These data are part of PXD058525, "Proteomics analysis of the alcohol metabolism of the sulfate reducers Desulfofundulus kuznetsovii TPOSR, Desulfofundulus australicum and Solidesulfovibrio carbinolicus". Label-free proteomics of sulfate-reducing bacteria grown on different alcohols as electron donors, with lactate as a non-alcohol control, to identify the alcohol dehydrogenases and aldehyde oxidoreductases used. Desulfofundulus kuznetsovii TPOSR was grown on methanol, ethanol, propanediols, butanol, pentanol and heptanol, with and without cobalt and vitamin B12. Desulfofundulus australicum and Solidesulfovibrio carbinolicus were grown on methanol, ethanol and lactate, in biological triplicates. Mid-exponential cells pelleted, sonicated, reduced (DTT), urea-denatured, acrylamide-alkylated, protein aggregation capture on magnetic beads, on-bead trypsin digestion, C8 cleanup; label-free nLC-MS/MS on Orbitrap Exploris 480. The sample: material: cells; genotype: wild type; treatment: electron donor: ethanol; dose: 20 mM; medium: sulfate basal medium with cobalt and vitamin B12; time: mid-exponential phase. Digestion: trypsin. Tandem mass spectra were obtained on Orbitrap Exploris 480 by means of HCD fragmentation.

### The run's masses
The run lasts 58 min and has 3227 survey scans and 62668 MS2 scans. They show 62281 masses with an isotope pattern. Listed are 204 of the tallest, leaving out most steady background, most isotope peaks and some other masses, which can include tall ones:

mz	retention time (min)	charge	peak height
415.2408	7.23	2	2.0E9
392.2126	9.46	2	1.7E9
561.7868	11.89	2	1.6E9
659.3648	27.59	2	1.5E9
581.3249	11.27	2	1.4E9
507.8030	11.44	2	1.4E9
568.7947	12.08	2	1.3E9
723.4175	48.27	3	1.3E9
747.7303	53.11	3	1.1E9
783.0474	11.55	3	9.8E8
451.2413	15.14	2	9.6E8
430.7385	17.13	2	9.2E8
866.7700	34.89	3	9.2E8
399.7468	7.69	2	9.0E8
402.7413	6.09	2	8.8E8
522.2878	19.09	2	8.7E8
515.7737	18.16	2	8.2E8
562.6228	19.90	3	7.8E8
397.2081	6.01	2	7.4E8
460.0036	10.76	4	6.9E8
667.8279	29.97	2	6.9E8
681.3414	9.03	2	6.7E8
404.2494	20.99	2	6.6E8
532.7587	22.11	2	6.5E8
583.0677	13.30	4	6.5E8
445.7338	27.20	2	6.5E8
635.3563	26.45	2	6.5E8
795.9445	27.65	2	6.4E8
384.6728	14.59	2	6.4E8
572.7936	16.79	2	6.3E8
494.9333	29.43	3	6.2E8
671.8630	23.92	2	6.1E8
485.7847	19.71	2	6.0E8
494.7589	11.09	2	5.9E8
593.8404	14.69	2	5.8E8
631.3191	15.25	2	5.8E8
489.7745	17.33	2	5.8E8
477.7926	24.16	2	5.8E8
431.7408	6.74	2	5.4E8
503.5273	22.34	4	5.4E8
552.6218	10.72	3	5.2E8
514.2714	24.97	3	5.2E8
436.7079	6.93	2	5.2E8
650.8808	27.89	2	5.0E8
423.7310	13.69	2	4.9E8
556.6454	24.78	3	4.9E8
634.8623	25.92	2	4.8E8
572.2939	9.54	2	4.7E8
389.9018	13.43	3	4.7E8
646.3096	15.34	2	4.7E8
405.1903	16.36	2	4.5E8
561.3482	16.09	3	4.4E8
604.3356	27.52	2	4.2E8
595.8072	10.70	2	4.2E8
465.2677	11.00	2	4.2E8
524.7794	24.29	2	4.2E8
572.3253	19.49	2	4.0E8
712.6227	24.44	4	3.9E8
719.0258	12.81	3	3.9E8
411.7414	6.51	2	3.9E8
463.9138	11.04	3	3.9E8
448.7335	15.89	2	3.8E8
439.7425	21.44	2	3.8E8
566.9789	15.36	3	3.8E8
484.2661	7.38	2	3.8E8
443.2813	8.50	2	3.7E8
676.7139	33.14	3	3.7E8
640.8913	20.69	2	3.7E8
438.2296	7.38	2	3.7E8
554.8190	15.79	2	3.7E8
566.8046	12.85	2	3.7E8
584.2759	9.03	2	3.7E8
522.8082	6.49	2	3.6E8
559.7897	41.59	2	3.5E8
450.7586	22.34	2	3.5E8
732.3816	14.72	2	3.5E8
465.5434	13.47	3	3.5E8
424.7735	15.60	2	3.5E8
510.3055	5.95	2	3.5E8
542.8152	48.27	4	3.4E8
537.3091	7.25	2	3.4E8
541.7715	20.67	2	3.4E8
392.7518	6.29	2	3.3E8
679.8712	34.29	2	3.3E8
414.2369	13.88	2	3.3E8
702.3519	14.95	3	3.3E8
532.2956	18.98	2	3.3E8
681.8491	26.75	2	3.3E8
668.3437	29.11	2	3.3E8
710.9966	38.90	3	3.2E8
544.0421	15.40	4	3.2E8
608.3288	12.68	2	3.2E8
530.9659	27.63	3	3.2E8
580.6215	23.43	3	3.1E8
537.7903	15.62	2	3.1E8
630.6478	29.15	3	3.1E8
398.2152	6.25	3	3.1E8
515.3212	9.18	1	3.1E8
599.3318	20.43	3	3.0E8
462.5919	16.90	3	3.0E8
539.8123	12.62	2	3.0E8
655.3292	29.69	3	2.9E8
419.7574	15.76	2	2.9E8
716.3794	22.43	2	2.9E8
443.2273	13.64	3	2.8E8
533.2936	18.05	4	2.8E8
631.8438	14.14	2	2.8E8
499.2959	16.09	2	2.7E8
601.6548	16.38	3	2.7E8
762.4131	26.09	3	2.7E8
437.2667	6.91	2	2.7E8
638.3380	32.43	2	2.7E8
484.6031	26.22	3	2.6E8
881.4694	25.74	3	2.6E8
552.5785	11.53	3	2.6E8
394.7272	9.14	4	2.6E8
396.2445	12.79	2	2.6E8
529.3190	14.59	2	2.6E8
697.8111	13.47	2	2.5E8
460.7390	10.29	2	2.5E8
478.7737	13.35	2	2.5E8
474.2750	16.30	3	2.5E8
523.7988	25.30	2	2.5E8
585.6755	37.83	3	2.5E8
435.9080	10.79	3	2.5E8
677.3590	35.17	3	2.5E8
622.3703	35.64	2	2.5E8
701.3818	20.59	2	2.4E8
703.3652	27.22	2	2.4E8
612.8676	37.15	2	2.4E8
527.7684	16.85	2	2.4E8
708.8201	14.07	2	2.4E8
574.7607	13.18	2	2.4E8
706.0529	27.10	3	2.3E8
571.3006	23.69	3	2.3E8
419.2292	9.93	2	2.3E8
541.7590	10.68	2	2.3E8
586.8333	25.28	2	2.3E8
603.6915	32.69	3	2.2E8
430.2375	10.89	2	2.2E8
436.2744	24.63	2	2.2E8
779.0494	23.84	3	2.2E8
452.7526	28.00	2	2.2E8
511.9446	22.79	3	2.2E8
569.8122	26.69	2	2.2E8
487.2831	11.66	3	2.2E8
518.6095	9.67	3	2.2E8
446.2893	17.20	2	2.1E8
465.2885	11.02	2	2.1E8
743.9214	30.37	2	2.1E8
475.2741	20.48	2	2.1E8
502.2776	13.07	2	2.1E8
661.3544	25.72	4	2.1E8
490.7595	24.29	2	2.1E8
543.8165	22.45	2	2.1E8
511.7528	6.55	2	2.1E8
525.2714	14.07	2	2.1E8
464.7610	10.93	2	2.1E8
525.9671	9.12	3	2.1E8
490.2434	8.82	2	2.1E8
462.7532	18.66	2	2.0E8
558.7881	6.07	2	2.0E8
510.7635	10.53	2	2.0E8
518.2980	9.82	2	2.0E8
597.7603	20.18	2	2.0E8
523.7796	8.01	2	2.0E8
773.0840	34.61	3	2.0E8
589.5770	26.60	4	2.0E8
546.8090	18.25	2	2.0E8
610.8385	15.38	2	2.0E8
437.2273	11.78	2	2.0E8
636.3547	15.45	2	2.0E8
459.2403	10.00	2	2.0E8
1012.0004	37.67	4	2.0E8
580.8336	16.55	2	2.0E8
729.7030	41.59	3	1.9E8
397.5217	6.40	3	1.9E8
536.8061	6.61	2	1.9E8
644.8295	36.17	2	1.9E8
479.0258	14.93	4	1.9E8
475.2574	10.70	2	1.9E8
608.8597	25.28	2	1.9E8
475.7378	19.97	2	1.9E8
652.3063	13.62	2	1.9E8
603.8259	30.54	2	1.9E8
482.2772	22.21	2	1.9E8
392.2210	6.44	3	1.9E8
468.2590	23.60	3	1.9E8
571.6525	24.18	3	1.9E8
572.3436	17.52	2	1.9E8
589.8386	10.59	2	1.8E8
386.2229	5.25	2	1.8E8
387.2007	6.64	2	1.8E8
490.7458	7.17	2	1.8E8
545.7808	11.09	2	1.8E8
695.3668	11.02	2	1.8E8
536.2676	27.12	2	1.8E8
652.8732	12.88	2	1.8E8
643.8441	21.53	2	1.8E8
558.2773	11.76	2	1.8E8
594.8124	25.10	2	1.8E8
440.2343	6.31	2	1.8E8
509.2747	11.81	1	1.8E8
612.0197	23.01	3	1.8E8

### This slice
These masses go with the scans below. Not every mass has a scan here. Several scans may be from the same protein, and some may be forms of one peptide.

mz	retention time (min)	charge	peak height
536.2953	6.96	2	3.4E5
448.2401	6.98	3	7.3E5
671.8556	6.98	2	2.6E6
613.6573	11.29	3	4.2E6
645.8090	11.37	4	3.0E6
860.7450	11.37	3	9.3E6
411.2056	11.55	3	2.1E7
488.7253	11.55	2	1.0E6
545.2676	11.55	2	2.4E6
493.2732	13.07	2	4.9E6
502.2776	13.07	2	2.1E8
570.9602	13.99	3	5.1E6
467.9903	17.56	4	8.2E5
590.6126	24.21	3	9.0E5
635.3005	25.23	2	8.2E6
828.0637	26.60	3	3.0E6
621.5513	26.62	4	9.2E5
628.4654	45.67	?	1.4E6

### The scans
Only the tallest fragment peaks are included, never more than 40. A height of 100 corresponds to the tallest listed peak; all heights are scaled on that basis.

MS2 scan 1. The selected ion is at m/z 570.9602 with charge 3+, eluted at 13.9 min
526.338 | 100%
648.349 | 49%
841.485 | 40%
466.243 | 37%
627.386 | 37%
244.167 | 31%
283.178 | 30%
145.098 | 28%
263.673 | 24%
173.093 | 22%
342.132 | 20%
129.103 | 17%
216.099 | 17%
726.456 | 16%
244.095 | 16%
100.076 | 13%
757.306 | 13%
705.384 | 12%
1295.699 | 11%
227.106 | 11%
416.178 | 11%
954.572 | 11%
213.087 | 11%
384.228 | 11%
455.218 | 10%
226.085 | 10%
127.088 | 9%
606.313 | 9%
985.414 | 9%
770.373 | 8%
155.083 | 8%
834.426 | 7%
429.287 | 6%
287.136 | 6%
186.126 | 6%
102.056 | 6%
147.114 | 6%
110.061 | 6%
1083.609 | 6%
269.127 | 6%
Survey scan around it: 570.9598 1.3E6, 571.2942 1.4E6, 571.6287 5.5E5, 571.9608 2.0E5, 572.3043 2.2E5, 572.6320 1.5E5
Candidate: ATNEPDEIDVTPGKPK [near certain, 99%]
Annotation: {"Imm-E": 102.056, "y1-H2O": 129.103, "a2": 145.098, "y1": 147.114, "b2-H2O": 155.083, "b2": 173.093, "GK internal": 186.126, "PD internal": 213.087, "TN internal": 216.099, "NE-H2O internal": 226.085, "EP internal": 227.106, "NE internal": 244.095, "y2": 244.167, "y5^2+": 263.673, "b3-H2O": 269.127, "PGK internal": 283.178, "b3": 287.136, "EPD internal": 342.132, "TPGK internal": 384.228, "b4": 416.178, "y4": 429.287, "PDEI internal": 455.218, "y5": 526.338, "y6": 627.386, "y12^2+": 648.349, "y7": 726.456, "b7": 757.306, "y8": 841.485, "y9": 954.572, "b9": 985.414, "y10": 1083.609, "y12": 1295.699}

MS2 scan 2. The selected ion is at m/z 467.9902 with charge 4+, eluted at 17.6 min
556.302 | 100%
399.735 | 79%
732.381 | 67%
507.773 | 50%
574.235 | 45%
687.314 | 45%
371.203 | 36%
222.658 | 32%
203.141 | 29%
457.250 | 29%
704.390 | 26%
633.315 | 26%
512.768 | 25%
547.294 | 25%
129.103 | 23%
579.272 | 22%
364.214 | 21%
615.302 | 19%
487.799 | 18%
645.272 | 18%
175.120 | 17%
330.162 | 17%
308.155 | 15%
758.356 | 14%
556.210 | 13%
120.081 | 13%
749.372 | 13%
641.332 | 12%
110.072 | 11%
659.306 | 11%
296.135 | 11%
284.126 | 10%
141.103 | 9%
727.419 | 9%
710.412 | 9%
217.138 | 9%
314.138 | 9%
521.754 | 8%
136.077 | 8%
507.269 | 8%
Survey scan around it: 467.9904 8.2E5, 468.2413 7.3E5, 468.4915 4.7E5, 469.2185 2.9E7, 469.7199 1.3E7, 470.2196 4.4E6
Candidate: ASHYDIAPTDAPADLRR [near certain, 99%]
Annotation: {"Imm-H": 110.072, "Imm-Y": 136.077, "y1": 175.120, "y3^2+": 222.658, "DAP internal": 284.126, "b3": 296.135, "PTD internal": 314.138, "y6^2+": 364.214, "y10^3+": 371.203, "y7^2+": 399.735, "y8^2+": 457.250, "y9^2+": 507.773, "y10-H2O^2+": 547.294, "b5-H2O": 556.210, "y10^2+": 556.302, "b5": 574.235, "b6": 687.314, "y6": 727.419, "b7": 758.356}

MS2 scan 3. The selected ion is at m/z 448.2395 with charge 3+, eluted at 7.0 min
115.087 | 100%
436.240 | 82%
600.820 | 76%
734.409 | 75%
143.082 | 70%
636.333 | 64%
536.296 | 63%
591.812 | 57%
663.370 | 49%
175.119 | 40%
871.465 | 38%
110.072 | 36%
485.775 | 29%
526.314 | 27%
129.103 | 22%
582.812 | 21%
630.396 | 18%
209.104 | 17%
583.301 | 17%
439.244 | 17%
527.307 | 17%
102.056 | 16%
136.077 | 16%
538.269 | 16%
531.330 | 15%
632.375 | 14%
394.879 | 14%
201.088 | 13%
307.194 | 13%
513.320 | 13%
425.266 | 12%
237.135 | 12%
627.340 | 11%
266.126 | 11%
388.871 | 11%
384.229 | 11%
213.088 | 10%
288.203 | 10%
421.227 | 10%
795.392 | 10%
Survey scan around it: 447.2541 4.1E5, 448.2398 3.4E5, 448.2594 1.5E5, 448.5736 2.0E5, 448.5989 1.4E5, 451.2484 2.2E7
Candidate: AAETVHAHTHLR [near certain, 99%]
Annotation: {"Imm-E": 102.056, "Imm-H": 110.072, "a2": 115.087, "b2": 143.082, "y1": 175.119, "AE internal": 201.088, "HA internal": 209.104, "VH internal": 237.135, "y2": 288.203, "y3": 425.266, "y7^2+": 436.240, "y8^2+": 485.775, "y4": 526.314, "y9^2+": 536.296, "y10-H2O^2+": 591.812, "y10^2+": 600.820, "y11-H2O^2+": 627.340, "y11^2+": 636.333, "y5": 663.370, "y6": 734.409, "y7": 871.465}

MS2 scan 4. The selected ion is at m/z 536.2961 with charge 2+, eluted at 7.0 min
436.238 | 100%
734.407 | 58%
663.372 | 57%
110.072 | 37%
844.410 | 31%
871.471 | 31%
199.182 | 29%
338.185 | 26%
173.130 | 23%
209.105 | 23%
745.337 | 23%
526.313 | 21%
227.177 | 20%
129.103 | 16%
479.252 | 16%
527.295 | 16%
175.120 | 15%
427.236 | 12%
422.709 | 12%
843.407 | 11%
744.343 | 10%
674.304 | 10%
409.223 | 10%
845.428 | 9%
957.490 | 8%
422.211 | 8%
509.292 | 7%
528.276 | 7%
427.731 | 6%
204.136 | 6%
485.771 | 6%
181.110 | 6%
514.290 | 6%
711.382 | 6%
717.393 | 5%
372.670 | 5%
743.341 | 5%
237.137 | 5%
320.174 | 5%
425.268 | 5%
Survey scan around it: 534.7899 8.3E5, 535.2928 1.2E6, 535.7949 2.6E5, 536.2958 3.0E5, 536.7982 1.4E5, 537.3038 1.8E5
Against scan 3, this peptide measures about 271.12 Da lighter. The two peak together, so the shorter may have broken off the longer in the ion source. Recurring here: that scan's y1, y3, y4, y5, y6, y7, y7^2+ and y8^2+.
Candidate: TVHAHTHLR [near certain, 99%]
Annotation: {"Imm-H": 110.072, "a2": 173.130, "y1": 175.120, "HA-CO internal": 181.110, "HA internal": 209.105, "VH internal": 237.137, "b3-H2O": 320.174, "b3": 338.185, "b4": 409.223, "y3": 425.268, "y7-H2O^2+": 427.236, "y7-NH3^2+": 427.731, "y7^2+": 436.238, "y8^2+": 485.771, "y4-NH3": 509.292, "y4": 526.313, "p-H2O^2+": 527.295, "b5-H2O": 528.276, "y5": 663.372, "y6": 734.407, "y7": 871.471}

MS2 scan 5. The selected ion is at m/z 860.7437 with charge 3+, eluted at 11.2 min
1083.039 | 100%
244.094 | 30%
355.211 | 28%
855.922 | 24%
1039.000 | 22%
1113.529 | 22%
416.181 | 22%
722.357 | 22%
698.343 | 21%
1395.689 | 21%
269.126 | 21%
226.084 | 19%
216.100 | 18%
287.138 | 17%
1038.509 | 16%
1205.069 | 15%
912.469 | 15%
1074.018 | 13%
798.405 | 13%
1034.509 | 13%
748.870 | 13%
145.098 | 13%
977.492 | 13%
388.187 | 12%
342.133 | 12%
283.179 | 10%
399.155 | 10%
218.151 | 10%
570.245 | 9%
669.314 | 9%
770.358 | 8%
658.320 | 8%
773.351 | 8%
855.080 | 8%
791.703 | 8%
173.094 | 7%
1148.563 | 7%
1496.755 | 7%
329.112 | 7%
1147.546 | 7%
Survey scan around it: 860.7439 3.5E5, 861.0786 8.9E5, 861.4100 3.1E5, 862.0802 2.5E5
Relative to scan 1, the neutral mass is about 869.35 Da heavier. Recurring here: that scan's b2, b3 and b4. Shifted by that mass, divided by the ion's charge: that scan's y2 to 1113.529 (y10 here), y5 to 1395.689 (y13 here), y5^2+ to 698.343 (y13^2+ here), y6 to 1496.755 (y14 here), y12^2+ to 1083.039 (y20^2+ here).
Candidate: ATNEPDEIDVTPGKPKDDSTDHKA [near certain, 99%]
Annotation: {"a2": 145.098, "b2": 173.094, "TN internal": 216.100, "y2": 218.151, "NE-H2O internal": 226.084, "NE internal": 244.094, "b3-H2O": 269.126, "PGK internal": 283.179, "b3": 287.138, "EPD internal": 342.133, "y3": 355.211, "a4": 388.187, "b4-NH3": 399.155, "b4": 416.181, "PDEID internal": 570.245, "y6": 658.320, "PDEIDV internal": 669.314, "y13^2+": 698.343, "y14^2+": 748.870, "y7": 773.351, "y15^2+": 798.405, "p-NH3^3+": 855.080, "y16^2+": 855.922, "y17^2+": 912.469, "y19^2+": 1034.509, "y20-H2O^2+": 1074.018, "y20^2+": 1083.039, "y10": 1113.529, "y21^2+": 1147.546, "y13": 1395.689, "y14": 1496.755}

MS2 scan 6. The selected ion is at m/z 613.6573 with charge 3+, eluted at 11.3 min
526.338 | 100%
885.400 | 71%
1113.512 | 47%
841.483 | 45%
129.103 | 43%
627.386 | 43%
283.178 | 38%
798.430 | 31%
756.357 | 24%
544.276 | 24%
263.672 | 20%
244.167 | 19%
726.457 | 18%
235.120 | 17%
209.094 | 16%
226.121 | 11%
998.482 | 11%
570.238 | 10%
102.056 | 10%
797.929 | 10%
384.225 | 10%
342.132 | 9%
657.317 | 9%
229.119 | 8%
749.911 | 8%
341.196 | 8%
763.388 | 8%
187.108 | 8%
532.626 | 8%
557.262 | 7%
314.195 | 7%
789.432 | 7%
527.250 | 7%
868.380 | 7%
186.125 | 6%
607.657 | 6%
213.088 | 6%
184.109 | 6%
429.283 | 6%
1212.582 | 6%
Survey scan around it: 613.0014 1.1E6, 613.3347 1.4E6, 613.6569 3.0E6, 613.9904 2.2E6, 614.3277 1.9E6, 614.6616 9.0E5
Compared with scan 1, this peptide measures about 128.09 Da heavier. Recurring here: scan 1's y2, y4, y5, y5^2+, y6, y7 and y8. Shifted by that mass: that scan's b4 to 544.276 (b5 here), b7 to 885.400 (b8 here), b9 to 1113.512 (b10 here).
Candidate: KATNEPDEIDVTPGKPK [near certain, 99%]
Annotation: {"Imm-E": 102.056, "y1-H2O": 129.103, "GK internal": 186.125, "PD internal": 213.088, "ID internal": 229.119, "y2": 244.167, "y5^2+": 263.672, "b3-H2O": 283.178, "y6^2+": 314.195, "EPD internal": 342.132, "TPGK internal": 384.225, "y4": 429.283, "y5": 526.338, "b5-NH3": 527.250, "b5": 544.276, "b10^2+": 557.262, "p-H2O^3+": 607.657, "y6": 627.386, "b12^2+": 657.317, "y7": 726.457, "b7": 756.357, "y8": 841.483, "b8-NH3": 868.380, "b8": 885.400, "b9": 998.482, "b10": 1113.512, "b11": 1212.582}

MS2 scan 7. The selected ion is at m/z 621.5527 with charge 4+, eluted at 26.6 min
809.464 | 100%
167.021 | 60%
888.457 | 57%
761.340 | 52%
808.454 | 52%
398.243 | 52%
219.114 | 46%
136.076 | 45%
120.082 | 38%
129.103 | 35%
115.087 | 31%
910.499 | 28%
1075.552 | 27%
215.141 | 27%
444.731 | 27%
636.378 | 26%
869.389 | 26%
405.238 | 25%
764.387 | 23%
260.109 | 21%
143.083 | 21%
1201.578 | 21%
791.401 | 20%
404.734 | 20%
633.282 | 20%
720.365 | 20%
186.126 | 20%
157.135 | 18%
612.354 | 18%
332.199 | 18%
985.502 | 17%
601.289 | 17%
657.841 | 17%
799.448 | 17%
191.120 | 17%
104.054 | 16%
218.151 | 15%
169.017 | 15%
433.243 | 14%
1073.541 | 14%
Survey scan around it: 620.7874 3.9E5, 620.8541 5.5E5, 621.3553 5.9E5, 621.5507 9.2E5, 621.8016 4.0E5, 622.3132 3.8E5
Candidate: AAIEGETHEFKSMYPAMIEEAK at M+1 [toss-up, 60%]
Annotation: {"Imm-M": 104.054, "a2": 115.087, "Imm-F": 120.082, "y1-H2O": 129.103, "Imm-Y": 136.076, "b2": 143.083, "y2": 218.151, "y8^2+": 444.731, "y6": 720.365, "y7": 791.401, "y8": 888.457}

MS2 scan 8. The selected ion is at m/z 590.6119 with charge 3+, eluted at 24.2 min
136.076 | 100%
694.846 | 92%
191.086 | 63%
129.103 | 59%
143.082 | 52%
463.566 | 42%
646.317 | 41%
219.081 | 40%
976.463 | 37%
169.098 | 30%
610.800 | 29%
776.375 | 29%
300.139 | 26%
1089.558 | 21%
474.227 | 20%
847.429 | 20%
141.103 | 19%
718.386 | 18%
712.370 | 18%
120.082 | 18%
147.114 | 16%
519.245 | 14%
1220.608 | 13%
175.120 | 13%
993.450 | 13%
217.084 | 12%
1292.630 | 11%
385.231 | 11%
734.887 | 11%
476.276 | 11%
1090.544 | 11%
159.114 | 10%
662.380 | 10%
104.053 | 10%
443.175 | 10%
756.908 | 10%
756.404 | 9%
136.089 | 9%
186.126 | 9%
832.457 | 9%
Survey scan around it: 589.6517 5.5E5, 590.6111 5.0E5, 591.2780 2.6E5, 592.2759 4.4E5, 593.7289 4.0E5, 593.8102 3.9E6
Candidate: SMYPAMIEEAKAEGDK [near certain, 99%]
Annotation: {"Imm-M": 104.053, "y1-H2O": 129.103, "Imm-Y": 136.076, "PA-CO internal": 141.103, "y1": 147.114, "PA internal": 169.098, "a2": 191.086, "b2": 219.081, "PAM internal": 300.139, "y13^3+": 463.566, "y5": 519.245, "y11^2+": 610.800, "y12^2+": 646.317, "y13^2+": 694.846, "y7": 718.386, "y14^2+": 776.375, "y8": 847.429, "y9": 976.463, "y10": 1089.558}

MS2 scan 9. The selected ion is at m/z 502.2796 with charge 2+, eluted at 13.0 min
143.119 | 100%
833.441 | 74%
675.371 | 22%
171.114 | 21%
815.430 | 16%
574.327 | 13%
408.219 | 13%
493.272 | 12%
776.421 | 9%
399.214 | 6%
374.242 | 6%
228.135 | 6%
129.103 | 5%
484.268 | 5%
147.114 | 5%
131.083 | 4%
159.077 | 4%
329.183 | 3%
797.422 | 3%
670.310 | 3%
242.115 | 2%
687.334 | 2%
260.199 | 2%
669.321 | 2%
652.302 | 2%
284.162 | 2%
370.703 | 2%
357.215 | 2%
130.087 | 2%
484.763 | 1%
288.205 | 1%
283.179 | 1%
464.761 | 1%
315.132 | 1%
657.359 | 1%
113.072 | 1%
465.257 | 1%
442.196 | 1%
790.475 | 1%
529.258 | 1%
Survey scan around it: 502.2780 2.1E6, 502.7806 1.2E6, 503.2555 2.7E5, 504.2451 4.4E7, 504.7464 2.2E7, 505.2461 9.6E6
Candidate: GIGTTAENLK [near certain, 99%]
Annotation: {"y1-H2O": 129.103, "y1-NH3": 130.087, "GT-CO internal": 131.083, "a2": 143.119, "y1": 147.114, "GT internal": 159.077, "b2": 171.114, "b3": 228.135, "y2": 260.199, "AEN internal": 315.132, "b4": 329.183, "y3-NH3": 357.215, "y3": 374.242, "y8-H2O^2+": 408.219, "y9-H2O^2+": 464.761, "y9-NH3^2+": 465.257, "p-H2O^2+": 493.272, "y5": 574.327, "y6-H2O": 657.359, "y6": 675.371, "y7": 776.421, "y8-H2O": 815.430, "y8": 833.441}

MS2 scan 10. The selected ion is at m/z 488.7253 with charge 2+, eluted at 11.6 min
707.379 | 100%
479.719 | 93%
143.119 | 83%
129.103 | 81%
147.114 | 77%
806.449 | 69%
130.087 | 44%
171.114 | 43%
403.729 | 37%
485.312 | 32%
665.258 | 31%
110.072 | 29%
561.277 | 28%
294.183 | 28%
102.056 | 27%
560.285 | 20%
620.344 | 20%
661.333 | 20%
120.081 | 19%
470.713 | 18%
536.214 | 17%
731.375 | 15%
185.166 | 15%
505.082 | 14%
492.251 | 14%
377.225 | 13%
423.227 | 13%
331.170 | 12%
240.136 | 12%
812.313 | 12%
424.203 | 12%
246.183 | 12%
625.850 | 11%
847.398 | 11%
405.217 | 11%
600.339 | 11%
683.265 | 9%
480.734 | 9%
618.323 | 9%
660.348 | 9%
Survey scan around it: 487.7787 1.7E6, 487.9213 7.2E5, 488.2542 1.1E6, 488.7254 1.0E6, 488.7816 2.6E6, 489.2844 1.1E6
Candidate: EGETHEFK [near certain, 99%]
Annotation: {"a1": 102.056, "Imm-H": 110.072, "Imm-F": 120.081, "y1-H2O": 129.103, "y1-NH3": 130.087, "y1": 147.114, "y2": 294.183, "y5^2+": 331.170, "y3-H2O": 405.217, "y3": 423.227, "y7^2+": 424.203, "p-H2O^2+": 479.719, "b5-H2O": 536.214, "y4": 560.285, "y5": 661.333, "b6-H2O": 665.258, "b6": 683.265, "y7": 847.398}

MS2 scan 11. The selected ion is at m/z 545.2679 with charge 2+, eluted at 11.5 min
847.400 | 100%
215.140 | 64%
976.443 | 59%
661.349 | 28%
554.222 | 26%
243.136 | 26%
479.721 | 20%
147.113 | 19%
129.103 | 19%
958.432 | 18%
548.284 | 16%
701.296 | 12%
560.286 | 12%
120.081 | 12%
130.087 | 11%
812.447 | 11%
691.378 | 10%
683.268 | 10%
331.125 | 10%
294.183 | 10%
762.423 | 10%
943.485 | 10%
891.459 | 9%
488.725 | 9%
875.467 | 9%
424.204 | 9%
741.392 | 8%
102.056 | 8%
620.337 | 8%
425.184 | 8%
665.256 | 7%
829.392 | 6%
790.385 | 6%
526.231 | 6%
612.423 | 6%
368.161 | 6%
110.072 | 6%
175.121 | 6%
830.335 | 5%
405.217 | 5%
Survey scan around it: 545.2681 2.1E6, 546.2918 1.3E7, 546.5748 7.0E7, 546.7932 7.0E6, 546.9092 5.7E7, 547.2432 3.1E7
Against scan 10, the neutral mass is about 113.09 Da heavier. The two peak together, so the shorter may have broken off the longer in the ion source. The peaks in common include that scan's y1, y2, y4, y7 and y7^2+.
Candidate: IEGETHEFK [near certain, 99%]
Annotation: {"Imm-E": 102.056, "Imm-H": 110.072, "Imm-F": 120.081, "y1-H2O": 129.103, "y1-NH3": 130.087, "y1": 147.113, "a2": 215.140, "b2": 243.136, "y2": 294.183, "ETH internal": 368.161, "y3-H2O": 405.217, "y7^2+": 424.204, "GETH internal": 425.184, "y8-H2O^2+": 479.721, "y8^2+": 488.725, "y4": 560.286, "y6": 790.385, "y7-H2O": 829.392, "y7": 847.400, "y8-H2O": 958.432, "y8": 976.443}

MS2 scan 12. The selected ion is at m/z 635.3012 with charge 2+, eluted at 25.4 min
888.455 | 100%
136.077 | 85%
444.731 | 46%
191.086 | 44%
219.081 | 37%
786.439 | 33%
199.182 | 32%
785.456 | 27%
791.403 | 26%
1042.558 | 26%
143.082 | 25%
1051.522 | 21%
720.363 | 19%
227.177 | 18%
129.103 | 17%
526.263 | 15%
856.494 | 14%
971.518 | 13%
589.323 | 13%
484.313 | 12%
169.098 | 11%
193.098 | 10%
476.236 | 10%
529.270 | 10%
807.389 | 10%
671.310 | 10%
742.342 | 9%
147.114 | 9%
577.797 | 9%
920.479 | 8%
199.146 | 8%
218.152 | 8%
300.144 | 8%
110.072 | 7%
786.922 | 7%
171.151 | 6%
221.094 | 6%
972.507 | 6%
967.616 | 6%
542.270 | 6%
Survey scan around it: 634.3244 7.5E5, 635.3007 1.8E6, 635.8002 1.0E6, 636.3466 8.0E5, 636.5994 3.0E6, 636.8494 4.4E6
Relative to scan 8, this peptide measures about 500.23 Da lighter. Recurring here: that scan's b2 and y1. Moved by the same mass, divided by the ion's charge: scan 8's y9 to 476.236 (y4 here), y10 to 589.323 (y5 here), y13^2+ to 444.731 (y8^2+ here), y14^2+ to 526.263 (y9^2+ here).
Candidate: SMYPAMIEEAK [near certain, 99%]
Annotation: {"y1-H2O": 129.103, "Imm-Y": 136.077, "y1": 147.114, "PA internal": 169.098, "a2": 191.086, "y2": 218.152, "b2": 219.081, "y8^2+": 444.731, "y4": 476.236, "y9^2+": 526.263, "PAMIE internal": 542.270, "y5": 589.323, "PAMIEE internal": 671.310, "y6": 720.363, "y7": 791.403, "y8": 888.455, "y9": 1051.522}
Probable co-eluting peptide: LLADAPTLAVER, 2+, precursor 634.87. Ions: b2 227.177, y7 785.456, y8 856.494, y9 971.518, y10 1042.558

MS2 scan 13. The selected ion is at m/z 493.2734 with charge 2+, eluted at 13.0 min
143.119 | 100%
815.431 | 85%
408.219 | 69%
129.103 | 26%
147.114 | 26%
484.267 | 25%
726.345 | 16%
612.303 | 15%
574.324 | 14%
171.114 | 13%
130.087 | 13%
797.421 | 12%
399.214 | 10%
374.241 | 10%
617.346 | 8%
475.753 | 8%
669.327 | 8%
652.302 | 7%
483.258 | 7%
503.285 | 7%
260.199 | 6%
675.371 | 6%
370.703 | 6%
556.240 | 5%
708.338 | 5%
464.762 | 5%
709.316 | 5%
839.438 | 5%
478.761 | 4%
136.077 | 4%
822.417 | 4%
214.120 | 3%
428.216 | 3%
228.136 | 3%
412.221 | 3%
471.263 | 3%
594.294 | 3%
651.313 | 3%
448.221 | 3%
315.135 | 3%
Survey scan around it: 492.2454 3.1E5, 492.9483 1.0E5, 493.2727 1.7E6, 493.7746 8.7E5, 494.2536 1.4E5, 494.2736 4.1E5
Compared with scan 9, the neutral mass is about 18.01 Da lighter. The peaks in common include that scan's b2, b3, y1, y2, y3, y5 and y6. Shifted by that mass: scan 9's y8 to 815.431.
Candidate: GIGT(-h2o)TAENLK [very likely, 90%]
Annotation: {"y1-H2O": 129.103, "y1-NH3": 130.087, "a2": 143.119, "y1": 147.114, "b2": 171.114, "b3": 228.136, "y2": 260.199, "y7-H2O^2+": 370.703, "y3": 374.241, "y8-H2O^2+": 399.214, "y8^2+": 408.219, "b5": 412.221, "AENL internal": 428.216, "y9^2+": 464.762, "b6": 483.258, "p-H2O^2+": 484.267, "y4": 503.285, "y5": 574.324, "b7-H2O": 594.294, "b7": 612.303, "y6": 675.371, "b8-H2O": 708.338, "b8-NH3": 709.316, "b8": 726.345, "y8-H2O": 797.421, "y8": 815.431, "b9": 839.438}

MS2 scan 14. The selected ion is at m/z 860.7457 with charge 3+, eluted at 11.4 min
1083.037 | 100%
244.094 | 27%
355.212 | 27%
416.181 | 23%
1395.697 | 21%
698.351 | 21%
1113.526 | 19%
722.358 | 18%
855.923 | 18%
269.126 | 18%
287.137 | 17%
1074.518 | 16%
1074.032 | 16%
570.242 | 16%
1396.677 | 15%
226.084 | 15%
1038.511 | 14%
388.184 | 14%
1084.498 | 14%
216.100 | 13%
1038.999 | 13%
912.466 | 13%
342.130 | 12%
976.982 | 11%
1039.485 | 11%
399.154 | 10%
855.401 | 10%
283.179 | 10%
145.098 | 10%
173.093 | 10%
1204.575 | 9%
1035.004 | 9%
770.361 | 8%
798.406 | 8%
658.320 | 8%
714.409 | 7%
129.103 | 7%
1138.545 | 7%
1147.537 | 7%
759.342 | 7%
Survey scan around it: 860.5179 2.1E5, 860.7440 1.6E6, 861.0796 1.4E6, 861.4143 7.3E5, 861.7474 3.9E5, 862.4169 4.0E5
Same precursor as scan 5 and at about the same time. The peaks in common include scan 5's y6, y10, y13, y13^2+, y15^2+, y16^2+, y17^2+ and y20^2+.
Candidate: ATNEPDEIDVTPGKPKDDSTDHKA [near certain, 99%]
Annotation: {"a2": 145.098, "b2": 173.093, "TN internal": 216.100, "NE-H2O internal": 226.084, "NE internal": 244.094, "b3-H2O": 269.126, "PGK internal": 283.179, "b3": 287.137, "EPD internal": 342.130, "y3": 355.212, "a4": 388.184, "b4-NH3": 399.154, "b4": 416.181, "PDEID internal": 570.242, "y6": 658.320, "y13^2+": 698.351, "y15^2+": 798.406, "y16^2+": 855.923, "y17^2+": 912.466, "y18^2+": 976.982, "y20-H2O^2+": 1074.032, "y20-NH3^2+": 1074.518, "y20^2+": 1083.037, "b10": 1084.498, "y10": 1113.526, "y21-H2O^2+": 1138.545, "y22^2+": 1204.575, "y13": 1395.697}

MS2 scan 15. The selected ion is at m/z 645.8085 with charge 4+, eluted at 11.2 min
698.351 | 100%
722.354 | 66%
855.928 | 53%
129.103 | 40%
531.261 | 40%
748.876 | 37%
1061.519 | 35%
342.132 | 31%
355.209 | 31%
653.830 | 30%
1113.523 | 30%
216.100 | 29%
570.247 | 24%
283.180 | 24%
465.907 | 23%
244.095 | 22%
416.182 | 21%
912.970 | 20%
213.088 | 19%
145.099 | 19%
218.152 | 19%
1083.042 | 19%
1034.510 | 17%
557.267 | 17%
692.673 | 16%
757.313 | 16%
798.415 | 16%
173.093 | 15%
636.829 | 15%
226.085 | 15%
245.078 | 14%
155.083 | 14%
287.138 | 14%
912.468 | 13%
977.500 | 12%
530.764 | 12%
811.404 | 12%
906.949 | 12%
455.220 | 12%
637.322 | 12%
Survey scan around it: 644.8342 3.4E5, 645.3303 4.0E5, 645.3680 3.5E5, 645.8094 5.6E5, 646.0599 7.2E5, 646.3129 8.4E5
The same neutral mass as scan 5, in a different charge state and at about the same time. The peaks in common include that scan's y10, y13^2+, y14^2+, y15^2+, y16^2+, y17^2+, y19^2+ and y20^2+.
Candidate: ATNEPDEIDVTPGKPKDDSTDHKA [near certain, 99%]
Annotation: {"a2": 145.099, "b2-H2O": 155.083, "b2": 173.093, "PD internal": 213.088, "TN internal": 216.100, "y2": 218.152, "NE-H2O internal": 226.085, "NE internal": 244.095, "DE internal": 245.078, "PGK internal": 283.180, "b3": 287.138, "EPD internal": 342.132, "y3": 355.209, "b4": 416.182, "PDEI internal": 455.220, "y13^3+": 465.907, "y10^2+": 557.267, "PDEID internal": 570.247, "y13^2+": 698.351, "y20^3+": 722.354, "y14^2+": 748.876, "b7": 757.313, "y15^2+": 798.415, "y16^2+": 855.928, "y17^2+": 912.468, "y17^2+ M+1": 912.970, "y19^2+": 1034.510, "y20^2+": 1083.042, "y10": 1113.523}

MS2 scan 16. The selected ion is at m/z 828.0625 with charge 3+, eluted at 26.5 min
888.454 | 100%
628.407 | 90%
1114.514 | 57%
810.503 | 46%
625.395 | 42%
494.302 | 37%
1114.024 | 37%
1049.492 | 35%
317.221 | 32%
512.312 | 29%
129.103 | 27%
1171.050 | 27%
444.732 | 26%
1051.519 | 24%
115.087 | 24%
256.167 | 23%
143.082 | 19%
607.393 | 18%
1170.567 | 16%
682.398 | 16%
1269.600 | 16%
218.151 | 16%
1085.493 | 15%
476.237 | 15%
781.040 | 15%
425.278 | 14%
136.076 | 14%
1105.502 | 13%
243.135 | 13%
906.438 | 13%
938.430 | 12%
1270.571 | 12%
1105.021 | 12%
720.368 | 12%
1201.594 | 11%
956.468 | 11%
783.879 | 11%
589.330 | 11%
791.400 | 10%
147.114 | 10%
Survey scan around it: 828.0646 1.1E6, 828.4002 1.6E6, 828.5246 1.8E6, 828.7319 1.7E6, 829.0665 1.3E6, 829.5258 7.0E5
Against scan 12, the neutral mass is about 1212.58 Da heavier. Recurring here: that scan's y2, y4, y5, y6, y7, y8, y8^2+ and y9.
Candidate: AAIEGETHEFKSMYPAMIEEAK [near certain, 99%]
Annotation: {"a2": 115.087, "y1-H2O": 129.103, "Imm-Y": 136.076, "b2": 143.082, "y1": 147.114, "y2": 218.151, "IE internal": 243.135, "b3": 256.167, "y8^2+": 444.732, "y4": 476.237, "y5": 589.330, "y6": 720.368, "y7": 791.400, "y8": 888.454, "b9": 938.430, "y16^2+": 956.468, "y18^2+": 1049.492, "y9": 1051.519, "b10": 1085.493, "y19-H2O^2+": 1105.021, "y19-NH3^2+": 1105.502, "y19^2+": 1114.024, "y20^2+": 1170.567, "y11": 1269.600}

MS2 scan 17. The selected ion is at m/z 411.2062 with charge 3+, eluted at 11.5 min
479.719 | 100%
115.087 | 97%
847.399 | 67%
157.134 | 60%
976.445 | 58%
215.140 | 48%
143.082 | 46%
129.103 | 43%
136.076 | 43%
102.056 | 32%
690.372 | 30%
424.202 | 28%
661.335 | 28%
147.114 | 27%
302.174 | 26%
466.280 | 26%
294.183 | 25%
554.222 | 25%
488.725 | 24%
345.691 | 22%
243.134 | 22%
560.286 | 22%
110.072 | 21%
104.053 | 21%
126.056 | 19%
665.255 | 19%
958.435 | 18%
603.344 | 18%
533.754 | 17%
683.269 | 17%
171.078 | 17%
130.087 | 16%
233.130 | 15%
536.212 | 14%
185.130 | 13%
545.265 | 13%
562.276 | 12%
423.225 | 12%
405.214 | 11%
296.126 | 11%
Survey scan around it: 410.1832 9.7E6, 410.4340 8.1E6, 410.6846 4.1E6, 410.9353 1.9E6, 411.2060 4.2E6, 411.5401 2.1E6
Compared with scan 11, the neutral mass is about 142.08 Da heavier. The two peak together, so the shorter may have broken off the longer in the ion source. The peaks in common include scan 11's y1, y2, y4, y7, y7^2+, y8 and y8^2+.
Candidate: AAIEGETHEFK [near certain, 99%]
Annotation: {"Imm-E": 102.056, "Imm-H": 110.072, "a2": 115.087, "y1-H2O": 129.103, "y1-NH3": 130.087, "b2": 143.082, "y1": 147.114, "AI-CO internal": 157.134, "AI internal": 185.130, "IE-CO internal": 215.140, "IE internal": 243.134, "y2": 294.183, "y3-H2O": 405.214, "y3": 423.225, "y7^2+": 424.202, "y8-H2O^2+": 479.719, "y8^2+": 488.725, "y9^2+": 545.265, "y4": 560.286, "y5": 661.335, "y7": 847.399, "y8-H2O": 958.435, "y8": 976.445}

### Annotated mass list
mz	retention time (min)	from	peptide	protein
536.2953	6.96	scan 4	TVHAHTHLR	Rubrerythrin (A0A4P6HKD0)
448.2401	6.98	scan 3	AAETVHAHTHLR	Rubrerythrin (A0A4P6HKD0)
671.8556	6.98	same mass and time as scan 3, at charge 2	AAETVHAHTHLR	Rubrerythrin (A0A4P6HKD0)
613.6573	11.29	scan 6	KATNEPDEIDVTPGKPK	tatA
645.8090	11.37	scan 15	ATNEPDEIDVTPGKPKDDSTDHKA	tatA
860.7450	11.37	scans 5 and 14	ATNEPDEIDVTPGKPKDDSTDHKA	tatA
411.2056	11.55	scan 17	AAIEGETHEFK	Rubrerythrin (A0A4P6HKD0)
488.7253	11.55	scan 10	EGETHEFK	Rubrerythrin (A0A4P6HKD0)
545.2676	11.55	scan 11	IEGETHEFK	Rubrerythrin (A0A4P6HKD0)
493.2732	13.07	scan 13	GIGT(-h2o)TAENLK	Rubrerythrin (A0A4P6HKD0)
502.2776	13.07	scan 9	GIGTTAENLK	Rubrerythrin (A0A4P6HKD0)
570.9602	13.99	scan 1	ATNEPDEIDVTPGKPK	tatA
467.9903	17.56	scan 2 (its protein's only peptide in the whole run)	ASHYDIAPTDAPADLRR	Adenylate cyclase (A0A4P6I537) (rests on one peptide)
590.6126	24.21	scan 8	SMYPAMIEEAKAEGDK	Rubrerythrin (A0A4P6HKD0)
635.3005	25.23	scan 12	SMYPAMIEEAK	Rubrerythrin (A0A4P6HKD0)
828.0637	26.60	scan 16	AAIEGETHEFKSMYPAMIEEAK	Rubrerythrin (A0A4P6HKD0)
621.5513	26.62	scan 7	AAIEGETHEFKSMYPAMIEEAK at M+1 (uncertain)	Rubrerythrin (A0A4P6HKD0), if the peptide is right
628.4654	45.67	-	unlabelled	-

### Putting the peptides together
- Scans 1, 5, 6, 14 and 15: 3 peptides of Sec-independent protein translocase protein TatA (tatA, A0A4P6HNK4, Solidesulfovibrio carbinolicus). These scans cover residues 41-65 of its 65 residues.
- Scans 3, 4, 8, 9, 10, 11, 12, 13, 16 and 17: 9 peptides of Rubrerythrin (C3Y92_09105, A0A4P6HKD0, Solidesulfovibrio carbinolicus). These scans cover residues 46-57 and 61-97 of its 164 residues. Scan 7 may belong here too.